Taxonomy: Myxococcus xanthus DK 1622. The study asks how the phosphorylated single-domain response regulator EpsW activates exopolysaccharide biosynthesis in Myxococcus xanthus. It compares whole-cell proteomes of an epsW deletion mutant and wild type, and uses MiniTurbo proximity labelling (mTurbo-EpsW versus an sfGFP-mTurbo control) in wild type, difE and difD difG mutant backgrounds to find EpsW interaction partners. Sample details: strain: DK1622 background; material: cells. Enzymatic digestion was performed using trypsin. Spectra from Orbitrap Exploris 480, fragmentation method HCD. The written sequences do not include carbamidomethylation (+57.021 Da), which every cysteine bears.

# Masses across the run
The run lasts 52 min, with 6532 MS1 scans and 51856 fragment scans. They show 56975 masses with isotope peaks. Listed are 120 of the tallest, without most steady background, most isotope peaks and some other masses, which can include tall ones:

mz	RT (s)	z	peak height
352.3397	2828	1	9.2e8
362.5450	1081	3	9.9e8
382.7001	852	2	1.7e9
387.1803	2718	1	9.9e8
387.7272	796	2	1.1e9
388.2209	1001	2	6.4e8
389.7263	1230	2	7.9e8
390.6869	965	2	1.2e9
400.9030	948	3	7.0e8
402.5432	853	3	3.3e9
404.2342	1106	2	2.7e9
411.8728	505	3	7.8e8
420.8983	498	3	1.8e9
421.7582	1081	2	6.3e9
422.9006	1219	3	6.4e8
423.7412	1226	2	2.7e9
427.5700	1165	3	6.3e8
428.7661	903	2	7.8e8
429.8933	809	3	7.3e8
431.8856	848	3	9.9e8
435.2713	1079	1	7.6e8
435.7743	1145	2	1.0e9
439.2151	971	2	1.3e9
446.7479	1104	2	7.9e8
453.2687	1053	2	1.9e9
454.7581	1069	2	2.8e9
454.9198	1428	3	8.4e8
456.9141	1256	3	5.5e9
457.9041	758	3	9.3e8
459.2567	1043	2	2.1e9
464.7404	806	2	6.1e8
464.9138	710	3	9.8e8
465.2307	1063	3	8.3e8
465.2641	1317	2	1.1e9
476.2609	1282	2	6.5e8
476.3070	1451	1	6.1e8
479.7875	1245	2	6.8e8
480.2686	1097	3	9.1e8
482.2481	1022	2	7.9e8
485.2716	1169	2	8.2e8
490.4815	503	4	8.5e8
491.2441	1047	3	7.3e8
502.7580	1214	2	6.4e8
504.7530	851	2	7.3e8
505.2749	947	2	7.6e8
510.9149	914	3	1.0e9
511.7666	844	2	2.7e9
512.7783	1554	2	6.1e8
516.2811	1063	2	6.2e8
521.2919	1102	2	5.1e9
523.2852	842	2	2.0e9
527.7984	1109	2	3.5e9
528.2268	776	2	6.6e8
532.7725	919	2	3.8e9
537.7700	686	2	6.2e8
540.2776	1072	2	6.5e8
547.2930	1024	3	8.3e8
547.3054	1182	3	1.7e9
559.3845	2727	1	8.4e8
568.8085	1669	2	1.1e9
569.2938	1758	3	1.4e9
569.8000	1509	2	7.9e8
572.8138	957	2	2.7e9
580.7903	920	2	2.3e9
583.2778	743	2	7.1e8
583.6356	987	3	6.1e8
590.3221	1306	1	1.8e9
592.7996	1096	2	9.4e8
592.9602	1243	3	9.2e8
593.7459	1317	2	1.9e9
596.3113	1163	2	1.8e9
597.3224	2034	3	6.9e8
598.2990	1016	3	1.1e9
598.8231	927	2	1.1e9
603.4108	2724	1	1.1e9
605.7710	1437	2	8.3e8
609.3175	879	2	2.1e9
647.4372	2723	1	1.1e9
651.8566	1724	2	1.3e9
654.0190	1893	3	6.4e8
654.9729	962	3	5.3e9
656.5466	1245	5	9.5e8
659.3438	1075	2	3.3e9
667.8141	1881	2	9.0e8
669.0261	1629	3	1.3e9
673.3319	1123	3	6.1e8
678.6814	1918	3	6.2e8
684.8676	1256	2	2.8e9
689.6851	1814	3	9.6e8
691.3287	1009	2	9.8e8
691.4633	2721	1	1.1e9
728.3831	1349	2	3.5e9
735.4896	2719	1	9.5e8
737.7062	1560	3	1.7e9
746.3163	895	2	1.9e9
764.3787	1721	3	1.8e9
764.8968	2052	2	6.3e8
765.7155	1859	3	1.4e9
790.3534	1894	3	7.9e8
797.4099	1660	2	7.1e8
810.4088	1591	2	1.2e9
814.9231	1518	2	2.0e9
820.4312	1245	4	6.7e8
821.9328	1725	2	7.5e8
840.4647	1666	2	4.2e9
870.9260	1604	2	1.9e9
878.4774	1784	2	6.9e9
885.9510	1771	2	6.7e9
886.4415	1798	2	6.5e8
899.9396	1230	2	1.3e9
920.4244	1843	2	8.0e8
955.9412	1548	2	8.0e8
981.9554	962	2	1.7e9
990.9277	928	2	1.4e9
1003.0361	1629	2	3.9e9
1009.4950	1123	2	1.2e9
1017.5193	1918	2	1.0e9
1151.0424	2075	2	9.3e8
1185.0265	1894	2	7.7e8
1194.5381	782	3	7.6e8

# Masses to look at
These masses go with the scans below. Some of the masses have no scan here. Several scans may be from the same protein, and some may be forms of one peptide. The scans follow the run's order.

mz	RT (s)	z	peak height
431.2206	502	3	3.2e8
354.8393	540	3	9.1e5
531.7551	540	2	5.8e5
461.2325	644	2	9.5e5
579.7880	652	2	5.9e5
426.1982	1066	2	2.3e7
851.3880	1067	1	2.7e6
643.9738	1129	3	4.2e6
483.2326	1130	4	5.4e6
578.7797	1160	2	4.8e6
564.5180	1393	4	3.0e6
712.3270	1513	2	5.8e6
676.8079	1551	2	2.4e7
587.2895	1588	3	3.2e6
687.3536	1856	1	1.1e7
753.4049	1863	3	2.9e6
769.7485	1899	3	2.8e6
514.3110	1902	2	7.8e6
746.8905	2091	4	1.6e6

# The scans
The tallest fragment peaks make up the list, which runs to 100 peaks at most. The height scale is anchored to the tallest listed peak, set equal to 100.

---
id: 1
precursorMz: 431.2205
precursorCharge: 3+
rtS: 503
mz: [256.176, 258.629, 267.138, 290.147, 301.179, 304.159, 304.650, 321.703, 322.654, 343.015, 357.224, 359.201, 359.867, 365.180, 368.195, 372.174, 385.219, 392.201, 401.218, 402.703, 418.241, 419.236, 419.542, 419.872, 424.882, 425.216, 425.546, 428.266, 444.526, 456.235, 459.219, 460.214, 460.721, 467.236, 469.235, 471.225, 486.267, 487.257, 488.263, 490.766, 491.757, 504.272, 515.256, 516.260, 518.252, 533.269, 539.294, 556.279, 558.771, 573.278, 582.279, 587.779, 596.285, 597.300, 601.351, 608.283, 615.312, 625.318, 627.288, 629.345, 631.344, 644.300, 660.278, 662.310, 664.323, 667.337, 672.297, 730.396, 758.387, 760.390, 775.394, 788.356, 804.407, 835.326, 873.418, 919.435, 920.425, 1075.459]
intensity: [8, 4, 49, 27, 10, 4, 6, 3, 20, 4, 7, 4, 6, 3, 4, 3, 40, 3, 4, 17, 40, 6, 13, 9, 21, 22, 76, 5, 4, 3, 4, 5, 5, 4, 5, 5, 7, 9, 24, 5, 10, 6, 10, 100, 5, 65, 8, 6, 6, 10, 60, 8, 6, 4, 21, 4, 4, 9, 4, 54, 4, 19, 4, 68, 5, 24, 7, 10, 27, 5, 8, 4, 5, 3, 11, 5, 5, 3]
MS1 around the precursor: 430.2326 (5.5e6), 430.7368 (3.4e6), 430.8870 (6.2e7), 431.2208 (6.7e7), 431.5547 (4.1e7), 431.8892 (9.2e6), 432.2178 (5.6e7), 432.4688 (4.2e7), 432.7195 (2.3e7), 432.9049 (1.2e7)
Peptide call: VREMIEDKDR with an M+1 precursor
Confidence: 0.90
Not ruled out: KMLDHYQQTK 0.05
The evidence is split between these peptides.
Fragment annotation (best match): 256.176: b2, 267.138: y4++, 290.147: y2, 322.654: y5-H2O++, 357.224: a3, 368.195: b3-NH3, 385.219: b3, 401.218: y3-NH3, 418.241: y3, 424.882: precursor-H2O+++, 425.216: precursor-NH3+++, 425.546: precursor-NH3+++ iso1, 488.263: a4, 515.256: y4-H2O, 516.260: b4, 533.269: y4, 558.771: b9++, 587.779: y9-NH3++, 601.351: a5, 629.345: b5, 644.300: y5-H2O, 662.310: y5, 730.396: a6, 758.387: b6, 775.394: y6, 873.418: b7

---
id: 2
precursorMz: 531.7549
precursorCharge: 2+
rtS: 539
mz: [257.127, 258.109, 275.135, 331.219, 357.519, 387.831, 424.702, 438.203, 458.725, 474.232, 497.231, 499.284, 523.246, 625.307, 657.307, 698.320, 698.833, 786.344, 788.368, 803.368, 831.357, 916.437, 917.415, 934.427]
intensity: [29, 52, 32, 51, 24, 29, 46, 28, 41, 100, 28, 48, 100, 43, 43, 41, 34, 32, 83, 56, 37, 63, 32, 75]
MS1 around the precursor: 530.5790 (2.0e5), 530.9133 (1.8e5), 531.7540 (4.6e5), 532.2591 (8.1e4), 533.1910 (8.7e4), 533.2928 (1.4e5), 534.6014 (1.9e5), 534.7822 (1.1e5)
Peptide call: KMLDHYQQ
Confidence: 0.98
Fragment annotation: 257.127: y2-H2O, 258.109: y2-NH3, 275.135: y2, 438.203: y3, 458.725: b7++, 523.246: precursor-NH3++, 625.307: b5, 786.344: y6-NH3, 788.368: b6, 803.368: y6, 916.437: b7, 934.427: y7

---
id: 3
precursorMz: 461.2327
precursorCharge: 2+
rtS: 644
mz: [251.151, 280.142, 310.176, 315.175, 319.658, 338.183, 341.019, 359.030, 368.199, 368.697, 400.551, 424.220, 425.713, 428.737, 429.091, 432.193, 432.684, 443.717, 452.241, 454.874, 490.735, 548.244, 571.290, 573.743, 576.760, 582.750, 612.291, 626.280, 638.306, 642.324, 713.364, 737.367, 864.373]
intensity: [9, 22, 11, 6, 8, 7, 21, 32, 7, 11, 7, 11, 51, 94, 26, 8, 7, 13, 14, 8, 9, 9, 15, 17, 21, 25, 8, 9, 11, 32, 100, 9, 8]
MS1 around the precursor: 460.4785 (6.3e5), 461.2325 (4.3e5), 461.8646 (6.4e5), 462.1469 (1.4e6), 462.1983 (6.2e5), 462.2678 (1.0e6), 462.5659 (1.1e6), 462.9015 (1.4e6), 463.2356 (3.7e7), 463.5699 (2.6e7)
Peptide call: AHAAFGGYK
Confidence: 0.99
Fragment annotation: 280.142: b3, 310.176: y2, 424.220: y4, 425.713: y8++, 571.290: y5, 612.291: b7, 642.324: y6, 713.364: y7

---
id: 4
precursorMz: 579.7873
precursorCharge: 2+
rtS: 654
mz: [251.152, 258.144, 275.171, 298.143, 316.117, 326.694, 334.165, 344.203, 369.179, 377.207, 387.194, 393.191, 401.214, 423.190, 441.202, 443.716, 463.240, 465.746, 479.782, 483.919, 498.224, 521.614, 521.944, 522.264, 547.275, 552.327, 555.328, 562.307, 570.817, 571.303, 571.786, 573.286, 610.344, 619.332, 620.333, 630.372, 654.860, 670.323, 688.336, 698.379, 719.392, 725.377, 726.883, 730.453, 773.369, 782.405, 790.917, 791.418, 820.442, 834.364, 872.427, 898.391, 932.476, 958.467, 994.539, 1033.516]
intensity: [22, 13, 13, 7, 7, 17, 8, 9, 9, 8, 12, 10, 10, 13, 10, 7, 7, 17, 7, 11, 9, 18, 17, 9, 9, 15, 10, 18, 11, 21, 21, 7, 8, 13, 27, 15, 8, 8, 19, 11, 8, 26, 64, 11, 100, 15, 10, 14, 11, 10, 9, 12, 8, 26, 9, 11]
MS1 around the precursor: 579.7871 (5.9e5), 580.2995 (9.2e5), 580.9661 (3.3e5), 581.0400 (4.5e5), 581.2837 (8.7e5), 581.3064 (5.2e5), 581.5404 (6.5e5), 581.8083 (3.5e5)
Peptide call: SLGQPEAAEEK
Confidence: 0.90
Fragment annotation: 258.144: b3, 298.143: internal PEA, 369.179: b4-NH3, 387.194: y7++, 498.224: internal PEAAE, 547.275: y5, 773.369: y7, 958.467: y9

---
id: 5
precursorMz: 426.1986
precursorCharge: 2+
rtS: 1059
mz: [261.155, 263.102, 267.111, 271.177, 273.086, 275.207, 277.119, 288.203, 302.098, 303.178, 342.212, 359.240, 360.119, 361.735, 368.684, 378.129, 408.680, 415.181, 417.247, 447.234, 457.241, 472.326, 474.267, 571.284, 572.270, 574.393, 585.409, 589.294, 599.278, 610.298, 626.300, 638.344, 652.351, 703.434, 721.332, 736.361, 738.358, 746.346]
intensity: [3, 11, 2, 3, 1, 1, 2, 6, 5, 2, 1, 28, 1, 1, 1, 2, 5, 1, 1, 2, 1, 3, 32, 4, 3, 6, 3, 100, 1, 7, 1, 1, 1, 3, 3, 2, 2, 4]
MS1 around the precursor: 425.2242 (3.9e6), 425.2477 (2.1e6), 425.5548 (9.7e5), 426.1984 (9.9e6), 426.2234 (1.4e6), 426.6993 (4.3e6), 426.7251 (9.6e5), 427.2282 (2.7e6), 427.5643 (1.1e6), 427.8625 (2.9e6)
Peptide call: DFDDAIR
Confidence: 0.99
Fragment annotation: 263.102: b2, 271.177: y2-NH3, 288.203: y2, 302.098: internal DDA, 342.212: y3-NH3, 359.240: y3, 360.119: b3-H2O, 368.684: y6++, 378.129: b3, 415.181: internal DDAI, 457.241: y4-NH3, 474.267: y4, 571.284: y5-H2O, 572.270: y5-NH3, 589.294: y5, 736.361: y6

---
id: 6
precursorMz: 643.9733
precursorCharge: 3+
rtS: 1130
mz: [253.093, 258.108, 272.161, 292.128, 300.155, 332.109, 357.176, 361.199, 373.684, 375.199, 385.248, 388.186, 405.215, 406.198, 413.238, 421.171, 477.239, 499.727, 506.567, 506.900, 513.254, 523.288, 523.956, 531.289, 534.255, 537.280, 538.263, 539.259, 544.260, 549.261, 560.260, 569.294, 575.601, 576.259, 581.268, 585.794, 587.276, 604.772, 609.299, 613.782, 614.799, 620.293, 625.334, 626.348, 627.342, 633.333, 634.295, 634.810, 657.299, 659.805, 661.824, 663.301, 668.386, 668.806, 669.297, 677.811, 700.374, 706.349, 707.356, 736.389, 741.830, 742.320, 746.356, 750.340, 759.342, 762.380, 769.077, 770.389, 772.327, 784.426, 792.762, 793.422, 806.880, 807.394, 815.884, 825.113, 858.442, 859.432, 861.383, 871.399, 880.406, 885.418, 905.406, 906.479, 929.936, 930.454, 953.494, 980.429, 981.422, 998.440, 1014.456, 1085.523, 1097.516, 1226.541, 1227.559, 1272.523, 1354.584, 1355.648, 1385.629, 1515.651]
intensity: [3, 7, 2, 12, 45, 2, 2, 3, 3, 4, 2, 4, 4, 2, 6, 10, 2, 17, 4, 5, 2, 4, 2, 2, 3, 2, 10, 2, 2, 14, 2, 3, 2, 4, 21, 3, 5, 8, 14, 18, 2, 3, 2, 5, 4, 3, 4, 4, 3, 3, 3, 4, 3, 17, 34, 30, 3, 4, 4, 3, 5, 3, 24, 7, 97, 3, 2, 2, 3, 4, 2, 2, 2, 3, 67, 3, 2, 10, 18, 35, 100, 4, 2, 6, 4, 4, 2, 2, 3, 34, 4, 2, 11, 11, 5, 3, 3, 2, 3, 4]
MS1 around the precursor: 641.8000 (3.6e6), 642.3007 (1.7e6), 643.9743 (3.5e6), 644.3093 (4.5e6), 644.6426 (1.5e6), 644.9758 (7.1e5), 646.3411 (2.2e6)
Peptide call: AVELYQEVHDHAYEAR
Confidence: 0.99
Fragment annotation: 253.093: internal HD, 258.108: internal QE, 272.161: a3, 292.128: internal YQ, 300.155: b3, 357.176: internal QEV, 373.684: y6++, 375.199: y3, 388.186: internal ELY-H2O, 405.215: internal LYQ, 406.198: internal ELY, 413.238: b4, 421.171: internal YQE, 499.727: y8++, 534.255: internal ELYQ, 538.263: y4, 544.260: y13+++, 549.261: y9++, 587.276: y14+++, 604.772: y10-H2O++, 609.299: y5, 613.782: y10++, 620.293: y15+++, 668.806: y11-H2O++, 669.297: y11-NH3++, 677.811: y11++, 746.356: y6, 750.340: y12-H2O++, 759.342: y12++, 806.880: y13-H2O++, 815.884: y13++, 861.383: y7, 871.399: y14-H2O++, 880.406: y14++, 929.936: y15++, 980.429: y8-H2O, 981.422: y8-NH3, 998.440: y8, 1097.516: y9

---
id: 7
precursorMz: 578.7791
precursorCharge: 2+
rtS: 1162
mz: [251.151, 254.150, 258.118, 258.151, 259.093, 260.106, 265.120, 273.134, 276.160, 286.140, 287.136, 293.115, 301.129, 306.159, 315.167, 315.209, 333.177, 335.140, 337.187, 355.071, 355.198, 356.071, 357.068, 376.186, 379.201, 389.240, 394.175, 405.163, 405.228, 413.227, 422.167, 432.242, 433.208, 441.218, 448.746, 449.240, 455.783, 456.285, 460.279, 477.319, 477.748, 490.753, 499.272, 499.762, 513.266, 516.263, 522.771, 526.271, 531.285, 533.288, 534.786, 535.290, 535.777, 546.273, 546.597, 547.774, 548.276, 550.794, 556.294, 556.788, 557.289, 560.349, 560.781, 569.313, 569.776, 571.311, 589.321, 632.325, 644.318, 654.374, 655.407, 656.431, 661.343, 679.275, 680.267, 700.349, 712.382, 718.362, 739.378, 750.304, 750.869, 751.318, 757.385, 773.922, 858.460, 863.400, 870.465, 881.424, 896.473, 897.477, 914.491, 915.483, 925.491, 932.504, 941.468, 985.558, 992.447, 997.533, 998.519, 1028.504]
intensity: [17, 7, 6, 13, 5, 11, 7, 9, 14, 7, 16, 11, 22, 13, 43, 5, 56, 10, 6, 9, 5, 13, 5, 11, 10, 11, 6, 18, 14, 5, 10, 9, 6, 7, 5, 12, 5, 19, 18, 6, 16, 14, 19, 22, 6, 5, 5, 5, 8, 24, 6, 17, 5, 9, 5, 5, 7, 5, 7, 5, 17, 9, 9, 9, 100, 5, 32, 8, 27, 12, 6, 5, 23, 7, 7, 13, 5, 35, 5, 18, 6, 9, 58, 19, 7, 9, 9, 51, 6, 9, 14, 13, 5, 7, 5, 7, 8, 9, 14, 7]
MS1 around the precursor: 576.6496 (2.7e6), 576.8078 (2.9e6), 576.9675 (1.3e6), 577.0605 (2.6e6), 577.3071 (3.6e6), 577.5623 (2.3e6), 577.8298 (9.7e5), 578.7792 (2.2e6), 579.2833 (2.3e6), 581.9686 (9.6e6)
Peptide call: QFYEEALEK
Confidence: 0.99
Fragment annotation: 276.160: y2, 389.240: y3, 422.167: b3-NH3, 441.218: y7++, 460.279: y4, 569.776: precursor-H2O++, 571.311: y5-H2O, 589.321: y5, 679.275: b5-H2O, 680.267: b5-NH3, 700.349: y6-H2O, 718.362: y6, 750.304: b6-H2O, 863.400: b7-H2O, 881.424: y7, 992.447: b8-H2O, 1028.504: y8

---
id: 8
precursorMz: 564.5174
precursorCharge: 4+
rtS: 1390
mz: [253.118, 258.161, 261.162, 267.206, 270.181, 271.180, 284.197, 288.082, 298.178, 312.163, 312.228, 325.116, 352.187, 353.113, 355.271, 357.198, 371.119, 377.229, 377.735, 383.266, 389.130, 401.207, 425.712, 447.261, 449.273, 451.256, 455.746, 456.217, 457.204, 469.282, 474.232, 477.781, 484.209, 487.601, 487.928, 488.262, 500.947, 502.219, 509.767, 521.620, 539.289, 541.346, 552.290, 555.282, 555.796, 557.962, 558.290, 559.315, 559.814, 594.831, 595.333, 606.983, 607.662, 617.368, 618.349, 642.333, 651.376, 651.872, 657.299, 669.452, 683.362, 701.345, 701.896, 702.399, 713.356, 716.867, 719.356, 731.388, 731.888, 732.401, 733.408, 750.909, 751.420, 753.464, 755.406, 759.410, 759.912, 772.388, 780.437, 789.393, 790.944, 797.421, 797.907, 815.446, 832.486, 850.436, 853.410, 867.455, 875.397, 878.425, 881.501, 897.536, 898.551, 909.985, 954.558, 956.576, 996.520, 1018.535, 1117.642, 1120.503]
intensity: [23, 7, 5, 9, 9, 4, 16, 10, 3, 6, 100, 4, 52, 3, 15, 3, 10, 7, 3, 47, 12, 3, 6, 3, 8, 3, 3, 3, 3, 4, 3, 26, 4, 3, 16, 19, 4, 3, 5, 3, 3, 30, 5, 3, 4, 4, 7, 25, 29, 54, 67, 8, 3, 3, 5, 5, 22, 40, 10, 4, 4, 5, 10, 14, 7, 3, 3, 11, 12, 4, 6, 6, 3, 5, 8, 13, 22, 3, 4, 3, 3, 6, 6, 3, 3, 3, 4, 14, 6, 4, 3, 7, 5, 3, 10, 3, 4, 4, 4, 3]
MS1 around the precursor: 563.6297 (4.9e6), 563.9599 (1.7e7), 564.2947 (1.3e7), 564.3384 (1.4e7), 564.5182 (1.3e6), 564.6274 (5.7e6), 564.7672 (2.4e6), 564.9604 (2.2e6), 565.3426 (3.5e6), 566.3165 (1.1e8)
Against scan 3, this peptide measures about 1333.59 Da heavier. Recurring here: scan 3's y6, y7 and y8++.
Peptide call: VWTNCYHIYPAHAAFGGYK
Confidence: 0.90
Fragment annotation: 258.161: a2, 425.712: y8++, 509.767: y10++, 642.333: y6, 657.299: y17+++, 713.356: y7, 789.393: y14-NH3++, 797.907: y14++, 850.436: y8, 1018.535: y10

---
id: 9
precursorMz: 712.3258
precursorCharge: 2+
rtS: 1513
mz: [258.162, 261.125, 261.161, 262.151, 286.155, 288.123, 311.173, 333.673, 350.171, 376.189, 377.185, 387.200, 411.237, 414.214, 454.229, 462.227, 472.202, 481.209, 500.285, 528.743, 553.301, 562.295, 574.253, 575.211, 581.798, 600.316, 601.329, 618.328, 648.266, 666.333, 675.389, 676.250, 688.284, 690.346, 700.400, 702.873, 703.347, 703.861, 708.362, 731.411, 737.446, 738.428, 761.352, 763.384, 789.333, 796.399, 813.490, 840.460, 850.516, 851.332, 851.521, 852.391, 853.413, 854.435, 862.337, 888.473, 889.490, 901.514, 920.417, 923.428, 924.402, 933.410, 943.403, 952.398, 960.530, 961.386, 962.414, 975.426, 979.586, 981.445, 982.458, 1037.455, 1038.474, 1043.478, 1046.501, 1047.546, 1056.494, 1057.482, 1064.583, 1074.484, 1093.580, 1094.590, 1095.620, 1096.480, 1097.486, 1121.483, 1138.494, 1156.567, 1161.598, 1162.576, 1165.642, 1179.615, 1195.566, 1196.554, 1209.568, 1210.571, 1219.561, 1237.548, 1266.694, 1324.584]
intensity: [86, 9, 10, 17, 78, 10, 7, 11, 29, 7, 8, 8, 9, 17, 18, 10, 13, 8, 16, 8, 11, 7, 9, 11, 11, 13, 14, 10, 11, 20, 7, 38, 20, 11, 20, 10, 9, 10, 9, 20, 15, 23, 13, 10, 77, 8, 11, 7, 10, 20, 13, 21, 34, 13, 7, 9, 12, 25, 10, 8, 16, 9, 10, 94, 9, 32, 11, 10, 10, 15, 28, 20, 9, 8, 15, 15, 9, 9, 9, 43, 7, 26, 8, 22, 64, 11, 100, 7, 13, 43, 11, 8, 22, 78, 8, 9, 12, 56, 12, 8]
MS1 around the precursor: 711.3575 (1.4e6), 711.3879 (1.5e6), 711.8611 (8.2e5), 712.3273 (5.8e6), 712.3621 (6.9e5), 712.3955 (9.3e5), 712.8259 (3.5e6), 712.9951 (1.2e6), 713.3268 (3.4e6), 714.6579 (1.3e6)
Peptide call: VWTNCYHIYPA
Confidence: 0.99
Fragment annotation: 258.162: a2, 286.155: b2, 350.171: y3, 387.200: b3, 414.214: internal YHI, 472.202: b7-H2O++, 481.209: b7++, 528.743: b8-H2O++, 600.316: y5, 763.384: y6, 933.410: a7, 943.403: b7-H2O, 961.386: b7, 1037.455: y8, 1074.484: b8, 1121.483: y9-NH3, 1138.494: y9, 1237.548: b9, 1324.584: y10

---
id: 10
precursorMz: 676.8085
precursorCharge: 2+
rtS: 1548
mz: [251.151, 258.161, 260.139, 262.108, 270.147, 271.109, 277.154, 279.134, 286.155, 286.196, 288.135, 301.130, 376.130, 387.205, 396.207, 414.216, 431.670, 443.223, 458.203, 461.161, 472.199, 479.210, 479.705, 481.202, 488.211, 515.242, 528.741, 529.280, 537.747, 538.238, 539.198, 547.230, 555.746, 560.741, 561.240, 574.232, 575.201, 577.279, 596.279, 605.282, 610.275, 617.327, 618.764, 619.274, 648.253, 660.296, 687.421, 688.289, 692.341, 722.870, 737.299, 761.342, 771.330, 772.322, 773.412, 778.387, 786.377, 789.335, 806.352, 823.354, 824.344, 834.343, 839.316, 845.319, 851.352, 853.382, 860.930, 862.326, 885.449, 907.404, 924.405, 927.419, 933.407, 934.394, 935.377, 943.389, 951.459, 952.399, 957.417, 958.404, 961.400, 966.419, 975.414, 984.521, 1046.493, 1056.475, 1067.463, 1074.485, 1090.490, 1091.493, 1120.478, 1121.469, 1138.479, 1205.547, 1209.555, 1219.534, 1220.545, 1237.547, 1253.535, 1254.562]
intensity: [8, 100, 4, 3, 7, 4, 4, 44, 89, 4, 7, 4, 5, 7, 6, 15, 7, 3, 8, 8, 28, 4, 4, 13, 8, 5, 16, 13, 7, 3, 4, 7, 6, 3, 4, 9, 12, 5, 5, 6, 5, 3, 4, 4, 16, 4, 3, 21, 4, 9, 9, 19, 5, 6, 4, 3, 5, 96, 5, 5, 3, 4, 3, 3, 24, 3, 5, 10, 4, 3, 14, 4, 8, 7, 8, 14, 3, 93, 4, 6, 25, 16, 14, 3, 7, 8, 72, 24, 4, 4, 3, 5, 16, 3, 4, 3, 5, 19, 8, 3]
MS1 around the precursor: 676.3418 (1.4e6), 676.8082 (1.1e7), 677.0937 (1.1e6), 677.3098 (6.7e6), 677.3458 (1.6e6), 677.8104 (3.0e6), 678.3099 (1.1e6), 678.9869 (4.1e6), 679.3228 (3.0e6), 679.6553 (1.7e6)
Compared with scan 9, this peptide measures about 71.03 Da lighter. The peaks in common include scan 9's b2, b3, b7, b7++, b8 and b9. Moved by the same mass: that scan's y3 to 279.134 (y2 here), y5 to 529.280 (y4 here), y6 to 692.341 (y5 here), y8 to 966.419 (y7 here), y9 to 1067.463 (y8 here).
Peptide call: VWTNCYHIYP
Confidence: 0.99
Fragment annotation: 251.151: internal HI, 258.161: a2, 260.139: internal WT-CO, 277.154: internal IY, 279.134: y2, 286.155: b2, 288.135: internal WT, 301.130: internal YH, 376.130: internal TNC, 387.205: b3, 414.216: internal YHI, 461.161: internal CYH, 472.199: b7-H2O++, 481.202: b7++, 528.741: b8-H2O++, 529.280: y4, 537.747: b8++, 575.201: internal NCYH, 577.279: internal YHIY, 610.275: b9-H2O++, 618.764: y9-NH3++, 619.274: b9++, 692.341: y5, 824.344: b6, 933.407: a7, 943.389: b7-H2O, 961.400: b7, 966.419: y7, 1046.493: a8, 1056.475: b8-H2O, 1067.463: y8, 1074.485: b8, 1209.555: a9, 1219.534: b9-H2O, 1237.547: b9, 1253.535: y9

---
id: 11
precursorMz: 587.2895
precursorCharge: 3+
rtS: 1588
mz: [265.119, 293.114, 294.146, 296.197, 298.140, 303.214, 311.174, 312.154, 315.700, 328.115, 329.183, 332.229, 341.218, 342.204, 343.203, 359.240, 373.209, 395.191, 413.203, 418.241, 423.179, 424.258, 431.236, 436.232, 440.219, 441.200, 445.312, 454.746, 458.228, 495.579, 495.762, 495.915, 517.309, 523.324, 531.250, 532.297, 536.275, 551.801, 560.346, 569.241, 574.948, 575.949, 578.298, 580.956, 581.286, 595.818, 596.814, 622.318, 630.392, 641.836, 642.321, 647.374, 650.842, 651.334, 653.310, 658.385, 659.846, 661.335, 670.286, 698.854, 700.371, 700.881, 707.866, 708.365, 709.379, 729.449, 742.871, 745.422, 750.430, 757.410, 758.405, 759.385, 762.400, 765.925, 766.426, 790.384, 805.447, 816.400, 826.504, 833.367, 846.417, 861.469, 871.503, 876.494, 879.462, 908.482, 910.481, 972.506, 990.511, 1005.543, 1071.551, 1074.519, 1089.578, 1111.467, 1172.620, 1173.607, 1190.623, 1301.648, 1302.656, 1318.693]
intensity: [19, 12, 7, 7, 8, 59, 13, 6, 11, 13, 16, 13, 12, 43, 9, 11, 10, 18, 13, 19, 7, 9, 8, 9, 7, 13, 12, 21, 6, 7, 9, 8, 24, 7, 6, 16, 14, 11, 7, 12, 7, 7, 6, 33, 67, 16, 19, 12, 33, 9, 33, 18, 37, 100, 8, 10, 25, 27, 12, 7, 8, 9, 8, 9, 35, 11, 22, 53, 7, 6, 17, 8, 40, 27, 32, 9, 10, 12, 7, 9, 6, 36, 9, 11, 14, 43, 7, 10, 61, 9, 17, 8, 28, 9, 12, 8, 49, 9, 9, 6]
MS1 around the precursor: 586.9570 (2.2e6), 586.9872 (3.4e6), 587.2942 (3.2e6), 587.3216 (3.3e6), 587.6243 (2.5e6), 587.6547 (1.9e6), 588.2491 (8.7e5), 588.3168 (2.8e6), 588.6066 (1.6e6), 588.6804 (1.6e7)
Peptide call: QFYEEALEKFQEAK
Confidence: 0.85
Fragment annotation: 329.183: y3-H2O, 458.228: y4-NH3, 495.579: y12+++, 495.915: y12+++ iso1, 532.297: y9++, 581.286: precursor-H2O+++, 596.814: y10++, 622.318: y5, 661.335: y11++, 742.871: y12++, 816.400: y13++, 879.462: y7
Apparently also in the isolation window: DLLVQTVEVDSDLKGK (3+), giving 332.229: y3, 342.204: b3, 445.312: y4, 647.374: y6, 762.400: y7, 861.469: y8, 990.511: y9, 1089.578: y10, 1190.623: y11, 1318.693: y12

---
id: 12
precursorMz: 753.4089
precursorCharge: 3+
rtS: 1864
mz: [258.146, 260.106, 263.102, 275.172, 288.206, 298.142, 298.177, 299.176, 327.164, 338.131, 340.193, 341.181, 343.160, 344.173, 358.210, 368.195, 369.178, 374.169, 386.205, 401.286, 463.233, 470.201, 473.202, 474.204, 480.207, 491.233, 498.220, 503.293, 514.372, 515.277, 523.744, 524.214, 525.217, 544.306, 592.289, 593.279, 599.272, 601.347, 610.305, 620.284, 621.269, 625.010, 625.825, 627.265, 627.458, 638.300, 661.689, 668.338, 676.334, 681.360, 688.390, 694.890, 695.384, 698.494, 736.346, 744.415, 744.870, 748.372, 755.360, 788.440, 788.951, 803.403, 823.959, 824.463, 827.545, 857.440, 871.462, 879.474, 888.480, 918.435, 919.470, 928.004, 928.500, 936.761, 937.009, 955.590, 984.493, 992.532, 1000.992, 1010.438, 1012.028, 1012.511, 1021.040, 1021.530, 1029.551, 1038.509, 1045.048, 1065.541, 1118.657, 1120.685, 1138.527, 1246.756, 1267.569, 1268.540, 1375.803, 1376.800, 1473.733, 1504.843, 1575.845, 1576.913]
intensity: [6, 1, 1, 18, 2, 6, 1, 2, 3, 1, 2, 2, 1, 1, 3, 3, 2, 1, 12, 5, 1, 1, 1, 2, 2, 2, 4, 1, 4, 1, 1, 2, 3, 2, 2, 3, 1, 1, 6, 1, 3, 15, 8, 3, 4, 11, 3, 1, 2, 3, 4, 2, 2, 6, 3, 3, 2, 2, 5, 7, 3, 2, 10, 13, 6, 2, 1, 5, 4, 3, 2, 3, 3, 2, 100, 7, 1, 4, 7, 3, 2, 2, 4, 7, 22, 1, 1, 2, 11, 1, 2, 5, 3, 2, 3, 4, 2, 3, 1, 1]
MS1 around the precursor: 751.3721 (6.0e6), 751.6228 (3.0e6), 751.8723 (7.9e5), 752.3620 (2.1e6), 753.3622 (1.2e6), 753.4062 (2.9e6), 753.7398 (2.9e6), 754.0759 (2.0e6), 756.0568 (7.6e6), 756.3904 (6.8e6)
Peptide call: SLGQPEAAEEKYQEALILLR
Confidence: 0.99
Fragment annotation: 258.146: b3, 288.206: y2, 298.142: internal PEA, 358.210: a4, 368.195: b4-H2O, 369.178: b4-NH3, 386.205: b4, 401.286: y3, 498.220: internal PEAAE, 514.372: y4, 627.265: internal PEAAEE, 627.458: y5, 698.494: y6, 744.415: y12-NH3++, 788.440: y13++, 823.959: y14++, 824.463: y14++ iso1, 827.545: y7, 879.474: y15-H2O++, 888.480: y15++, 928.004: y16-H2O++, 928.500: y16-NH3++, 937.009: y16++, 955.590: y8, 992.532: y17-NH3++, 1021.040: y18-NH3++, 1029.551: y18++, 1118.657: y9, 1246.756: y10, 1375.803: y11, 1376.800: y11 iso1, 1504.843: y12

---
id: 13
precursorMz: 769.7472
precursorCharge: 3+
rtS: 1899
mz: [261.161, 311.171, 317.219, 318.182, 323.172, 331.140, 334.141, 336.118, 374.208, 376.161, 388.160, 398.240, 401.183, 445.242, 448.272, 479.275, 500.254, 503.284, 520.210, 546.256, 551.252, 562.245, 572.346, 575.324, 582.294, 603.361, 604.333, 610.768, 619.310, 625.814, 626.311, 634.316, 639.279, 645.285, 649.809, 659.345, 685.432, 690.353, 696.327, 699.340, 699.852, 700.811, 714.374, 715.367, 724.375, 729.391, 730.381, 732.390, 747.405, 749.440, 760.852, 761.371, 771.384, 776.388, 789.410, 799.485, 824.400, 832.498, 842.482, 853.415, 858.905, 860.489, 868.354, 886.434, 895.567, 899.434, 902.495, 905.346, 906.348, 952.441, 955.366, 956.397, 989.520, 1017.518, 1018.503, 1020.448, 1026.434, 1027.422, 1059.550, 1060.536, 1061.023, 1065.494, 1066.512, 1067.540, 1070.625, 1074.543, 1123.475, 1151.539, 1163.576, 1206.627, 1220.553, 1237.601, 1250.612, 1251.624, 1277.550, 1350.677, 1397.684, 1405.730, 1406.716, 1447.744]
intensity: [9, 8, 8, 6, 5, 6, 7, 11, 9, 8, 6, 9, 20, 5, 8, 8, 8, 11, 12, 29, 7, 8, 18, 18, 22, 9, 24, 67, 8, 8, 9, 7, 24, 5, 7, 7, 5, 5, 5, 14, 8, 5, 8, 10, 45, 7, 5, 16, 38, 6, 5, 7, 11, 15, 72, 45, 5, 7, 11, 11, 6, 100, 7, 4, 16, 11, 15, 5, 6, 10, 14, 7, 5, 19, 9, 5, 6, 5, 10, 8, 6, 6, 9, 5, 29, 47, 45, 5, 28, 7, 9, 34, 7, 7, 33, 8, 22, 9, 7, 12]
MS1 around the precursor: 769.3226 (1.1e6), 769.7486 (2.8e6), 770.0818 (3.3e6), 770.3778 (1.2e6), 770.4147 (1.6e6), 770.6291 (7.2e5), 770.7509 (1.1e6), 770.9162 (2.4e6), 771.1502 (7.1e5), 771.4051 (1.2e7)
Peptide call: KQFETLIPLYGDLGQTGEVAK
Confidence: 0.99
Fragment annotation: 317.219: y3, 336.118: internal YGD, 374.208: b6++, 479.275: b8++, 500.254: y10-H2O++, 503.284: y5, 546.256: internal PLYGD, 604.333: y6, 619.310: y12++, 634.316: b5, 659.345: internal PLYGDL, 714.374: y7-H2O, 715.367: y7-NH3, 724.375: y14++, 729.391: b6-H2O, 730.381: b6-NH3, 732.390: y7, 747.405: b6, 789.410: y8, 832.498: a7, 842.482: b7-H2O, 860.489: b7, 902.495: y9, 1017.518: y10, 1070.625: b9, 1074.543: y11, 1237.601: y12, 1350.677: y13, 1405.730: b12, 1447.744: y14
Apparently also in the isolation window: VPGGPNVRDDSGVFPGYTVPNVYDPMISK (4+), giving 311.171: b4, 575.324: y5, 690.353: y6, 853.415: y7, 1151.539: b12, 1163.576: y10, 1250.612: b13, 1397.684: b14

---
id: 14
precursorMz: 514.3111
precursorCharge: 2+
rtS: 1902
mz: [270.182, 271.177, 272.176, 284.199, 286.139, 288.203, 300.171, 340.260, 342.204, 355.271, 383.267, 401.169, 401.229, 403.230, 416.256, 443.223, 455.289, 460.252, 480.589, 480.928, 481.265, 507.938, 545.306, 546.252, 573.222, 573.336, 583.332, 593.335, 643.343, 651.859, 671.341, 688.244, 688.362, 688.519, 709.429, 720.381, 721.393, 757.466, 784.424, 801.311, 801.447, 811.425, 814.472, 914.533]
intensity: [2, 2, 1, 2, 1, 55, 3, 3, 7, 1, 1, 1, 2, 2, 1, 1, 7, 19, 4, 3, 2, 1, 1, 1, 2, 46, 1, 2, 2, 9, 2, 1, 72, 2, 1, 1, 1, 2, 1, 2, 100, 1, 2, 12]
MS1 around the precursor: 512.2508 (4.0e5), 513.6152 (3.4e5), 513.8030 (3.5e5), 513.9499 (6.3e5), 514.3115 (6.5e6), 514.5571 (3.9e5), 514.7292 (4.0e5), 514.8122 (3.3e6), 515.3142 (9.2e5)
Peptide call: LLIDIGDIR
Confidence: 0.99
Fragment annotation: 271.177: y2-NH3, 286.139: internal DIG, 288.203: y2, 340.260: b3, 342.204: internal LID, 401.169: internal DIGD, 401.229: y7++, 403.230: y3, 443.223: y4-NH3, 455.289: b4, 460.252: y4, 573.336: y5, 671.341: y6-NH3, 688.362: y6, 784.424: y7-NH3, 801.447: y7, 914.533: y8

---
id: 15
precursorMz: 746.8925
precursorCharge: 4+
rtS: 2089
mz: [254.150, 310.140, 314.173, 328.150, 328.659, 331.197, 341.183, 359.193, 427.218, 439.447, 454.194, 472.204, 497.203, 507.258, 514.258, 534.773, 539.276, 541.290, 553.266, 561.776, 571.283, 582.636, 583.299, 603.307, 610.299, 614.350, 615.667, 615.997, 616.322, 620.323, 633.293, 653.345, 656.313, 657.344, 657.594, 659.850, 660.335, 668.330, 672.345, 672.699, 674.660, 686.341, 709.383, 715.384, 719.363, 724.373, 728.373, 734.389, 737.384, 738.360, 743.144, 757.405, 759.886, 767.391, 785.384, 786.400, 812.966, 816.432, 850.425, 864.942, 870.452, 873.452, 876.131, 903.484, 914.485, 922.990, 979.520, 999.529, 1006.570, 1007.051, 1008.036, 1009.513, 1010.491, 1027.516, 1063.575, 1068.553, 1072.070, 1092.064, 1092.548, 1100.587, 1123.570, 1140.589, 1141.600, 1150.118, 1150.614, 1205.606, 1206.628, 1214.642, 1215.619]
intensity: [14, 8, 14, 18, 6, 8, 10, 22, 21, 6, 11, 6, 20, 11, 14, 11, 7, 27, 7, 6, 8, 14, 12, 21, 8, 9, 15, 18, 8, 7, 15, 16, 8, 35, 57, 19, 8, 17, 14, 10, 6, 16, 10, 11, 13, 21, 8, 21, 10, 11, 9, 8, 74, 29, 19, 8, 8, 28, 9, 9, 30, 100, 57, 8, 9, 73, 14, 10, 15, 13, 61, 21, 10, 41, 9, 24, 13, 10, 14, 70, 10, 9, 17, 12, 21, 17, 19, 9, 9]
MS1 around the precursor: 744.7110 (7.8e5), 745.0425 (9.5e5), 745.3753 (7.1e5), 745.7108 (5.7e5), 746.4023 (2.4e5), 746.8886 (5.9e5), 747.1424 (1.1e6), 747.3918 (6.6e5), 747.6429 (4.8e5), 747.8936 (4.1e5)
Peptide call: ITGSPTEVGQGLVNLAELHGLLEDHAASR
Confidence: 0.99
Fragment annotation: 254.150: b3-H2O, 310.140: internal PTE-H2O, 314.173: internal LAE, 328.150: internal PTE, 328.659: y6++, 331.197: a4, 341.183: b4-H2O, 359.193: b4, 427.218: internal PTEV, 534.773: y10++, 539.276: b6-H2O, 541.290: y5, 582.636: y16+++, 603.307: y11++, 615.667: y17+++, 615.997: y17+++ iso1, 653.345: y18+++, 656.313: y6, 659.850: y12++, 668.330: b7-H2O, 686.341: b7, 724.373: y13++, 759.886: y14++, 767.391: b8-H2O, 816.432: y15++, 864.942: y16-NH3++, 873.452: y16++, 876.131: y25+++, 914.485: y17-NH3++, 922.990: y17++, 979.520: y18++, 999.529: y19-NH3++, 1008.036: y19++, 1009.513: b11-H2O, 1010.491: b11-NH3, 1027.516: b11, 1068.553: y10, 1072.070: y20++, 1092.064: y21-NH3++, 1100.587: b22++, 1123.570: b12-NH3, 1140.589: b12, 1141.600: y22-NH3++, 1150.118: y22++, 1150.614: y22++ iso1, 1205.606: y11, 1214.642: y23++

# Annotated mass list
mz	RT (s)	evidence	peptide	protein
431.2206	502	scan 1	VREMIEDKDR with an M+1 precursor	pilT
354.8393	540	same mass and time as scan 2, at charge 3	KMLDHYQQ	Aldehyde dehydrogenase family protein (Q1D2C8)
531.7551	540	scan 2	KMLDHYQQ	Aldehyde dehydrogenase family protein (Q1D2C8)
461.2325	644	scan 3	AHAAFGGYK	Aldehyde dehydrogenase family protein (Q1D2C8)
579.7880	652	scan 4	SLGQPEAAEEK	Tetratricopeptide repeat protein (Q1D2K8)
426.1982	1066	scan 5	DFDDAIR	Aldehyde dehydrogenase family protein (Q1D2C8)
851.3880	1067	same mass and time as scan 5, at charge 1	DFDDAIR	Aldehyde dehydrogenase family protein (Q1D2C8)
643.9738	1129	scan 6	AVELYQEVHDHAYEAR	Tetratricopeptide repeat protein (Q1D2K8)
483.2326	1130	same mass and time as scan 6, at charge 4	AVELYQEVHDHAYEAR	Tetratricopeptide repeat protein (Q1D2K8)
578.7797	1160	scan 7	QFYEEALEK	Tetratricopeptide repeat protein (Q1D2K8)
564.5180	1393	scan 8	VWTNCYHIYPAHAAFGGYK	Aldehyde dehydrogenase family protein (Q1D2C8)
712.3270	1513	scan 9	VWTNCYHIYPA	Aldehyde dehydrogenase family protein (Q1D2C8)
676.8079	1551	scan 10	VWTNCYHIYP	Aldehyde dehydrogenase family protein (Q1D2C8)
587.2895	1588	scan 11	QFYEEALEKFQEAK	Tetratricopeptide repeat protein (Q1D2K8)
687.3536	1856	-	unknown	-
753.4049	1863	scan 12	SLGQPEAAEEKYQEALILLR	Tetratricopeptide repeat protein (Q1D2K8)
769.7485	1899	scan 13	KQFETLIPLYGDLGQTGEVAK	Tetratricopeptide repeat protein (Q1D2K8)
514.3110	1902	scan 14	LLIDIGDIR	Tetratricopeptide repeat protein (Q1D2K8)
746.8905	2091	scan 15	ITGSPTEVGQGLVNLAELHGLLEDHAASR	Tetratricopeptide repeat protein (Q1D2K8)

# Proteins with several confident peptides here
- Scans 2, 3, 5, 8, 9 and 10: 6 peptides of Aldehyde dehydrogenase family protein (MXAN_5040, Q1D2C8). These scans cover residues 415-421, 454-472 and 483-490 of its 506 residues.
- Scans 4, 6, 7, 11, 12, 13, 14 and 15: 8 peptides of Tetratricopeptide repeat protein (MXAN_4959, Q1D2K8). These scans cover residues 29-71, 129-148, 159-167, 223-238 and 258-278 of its 291 residues.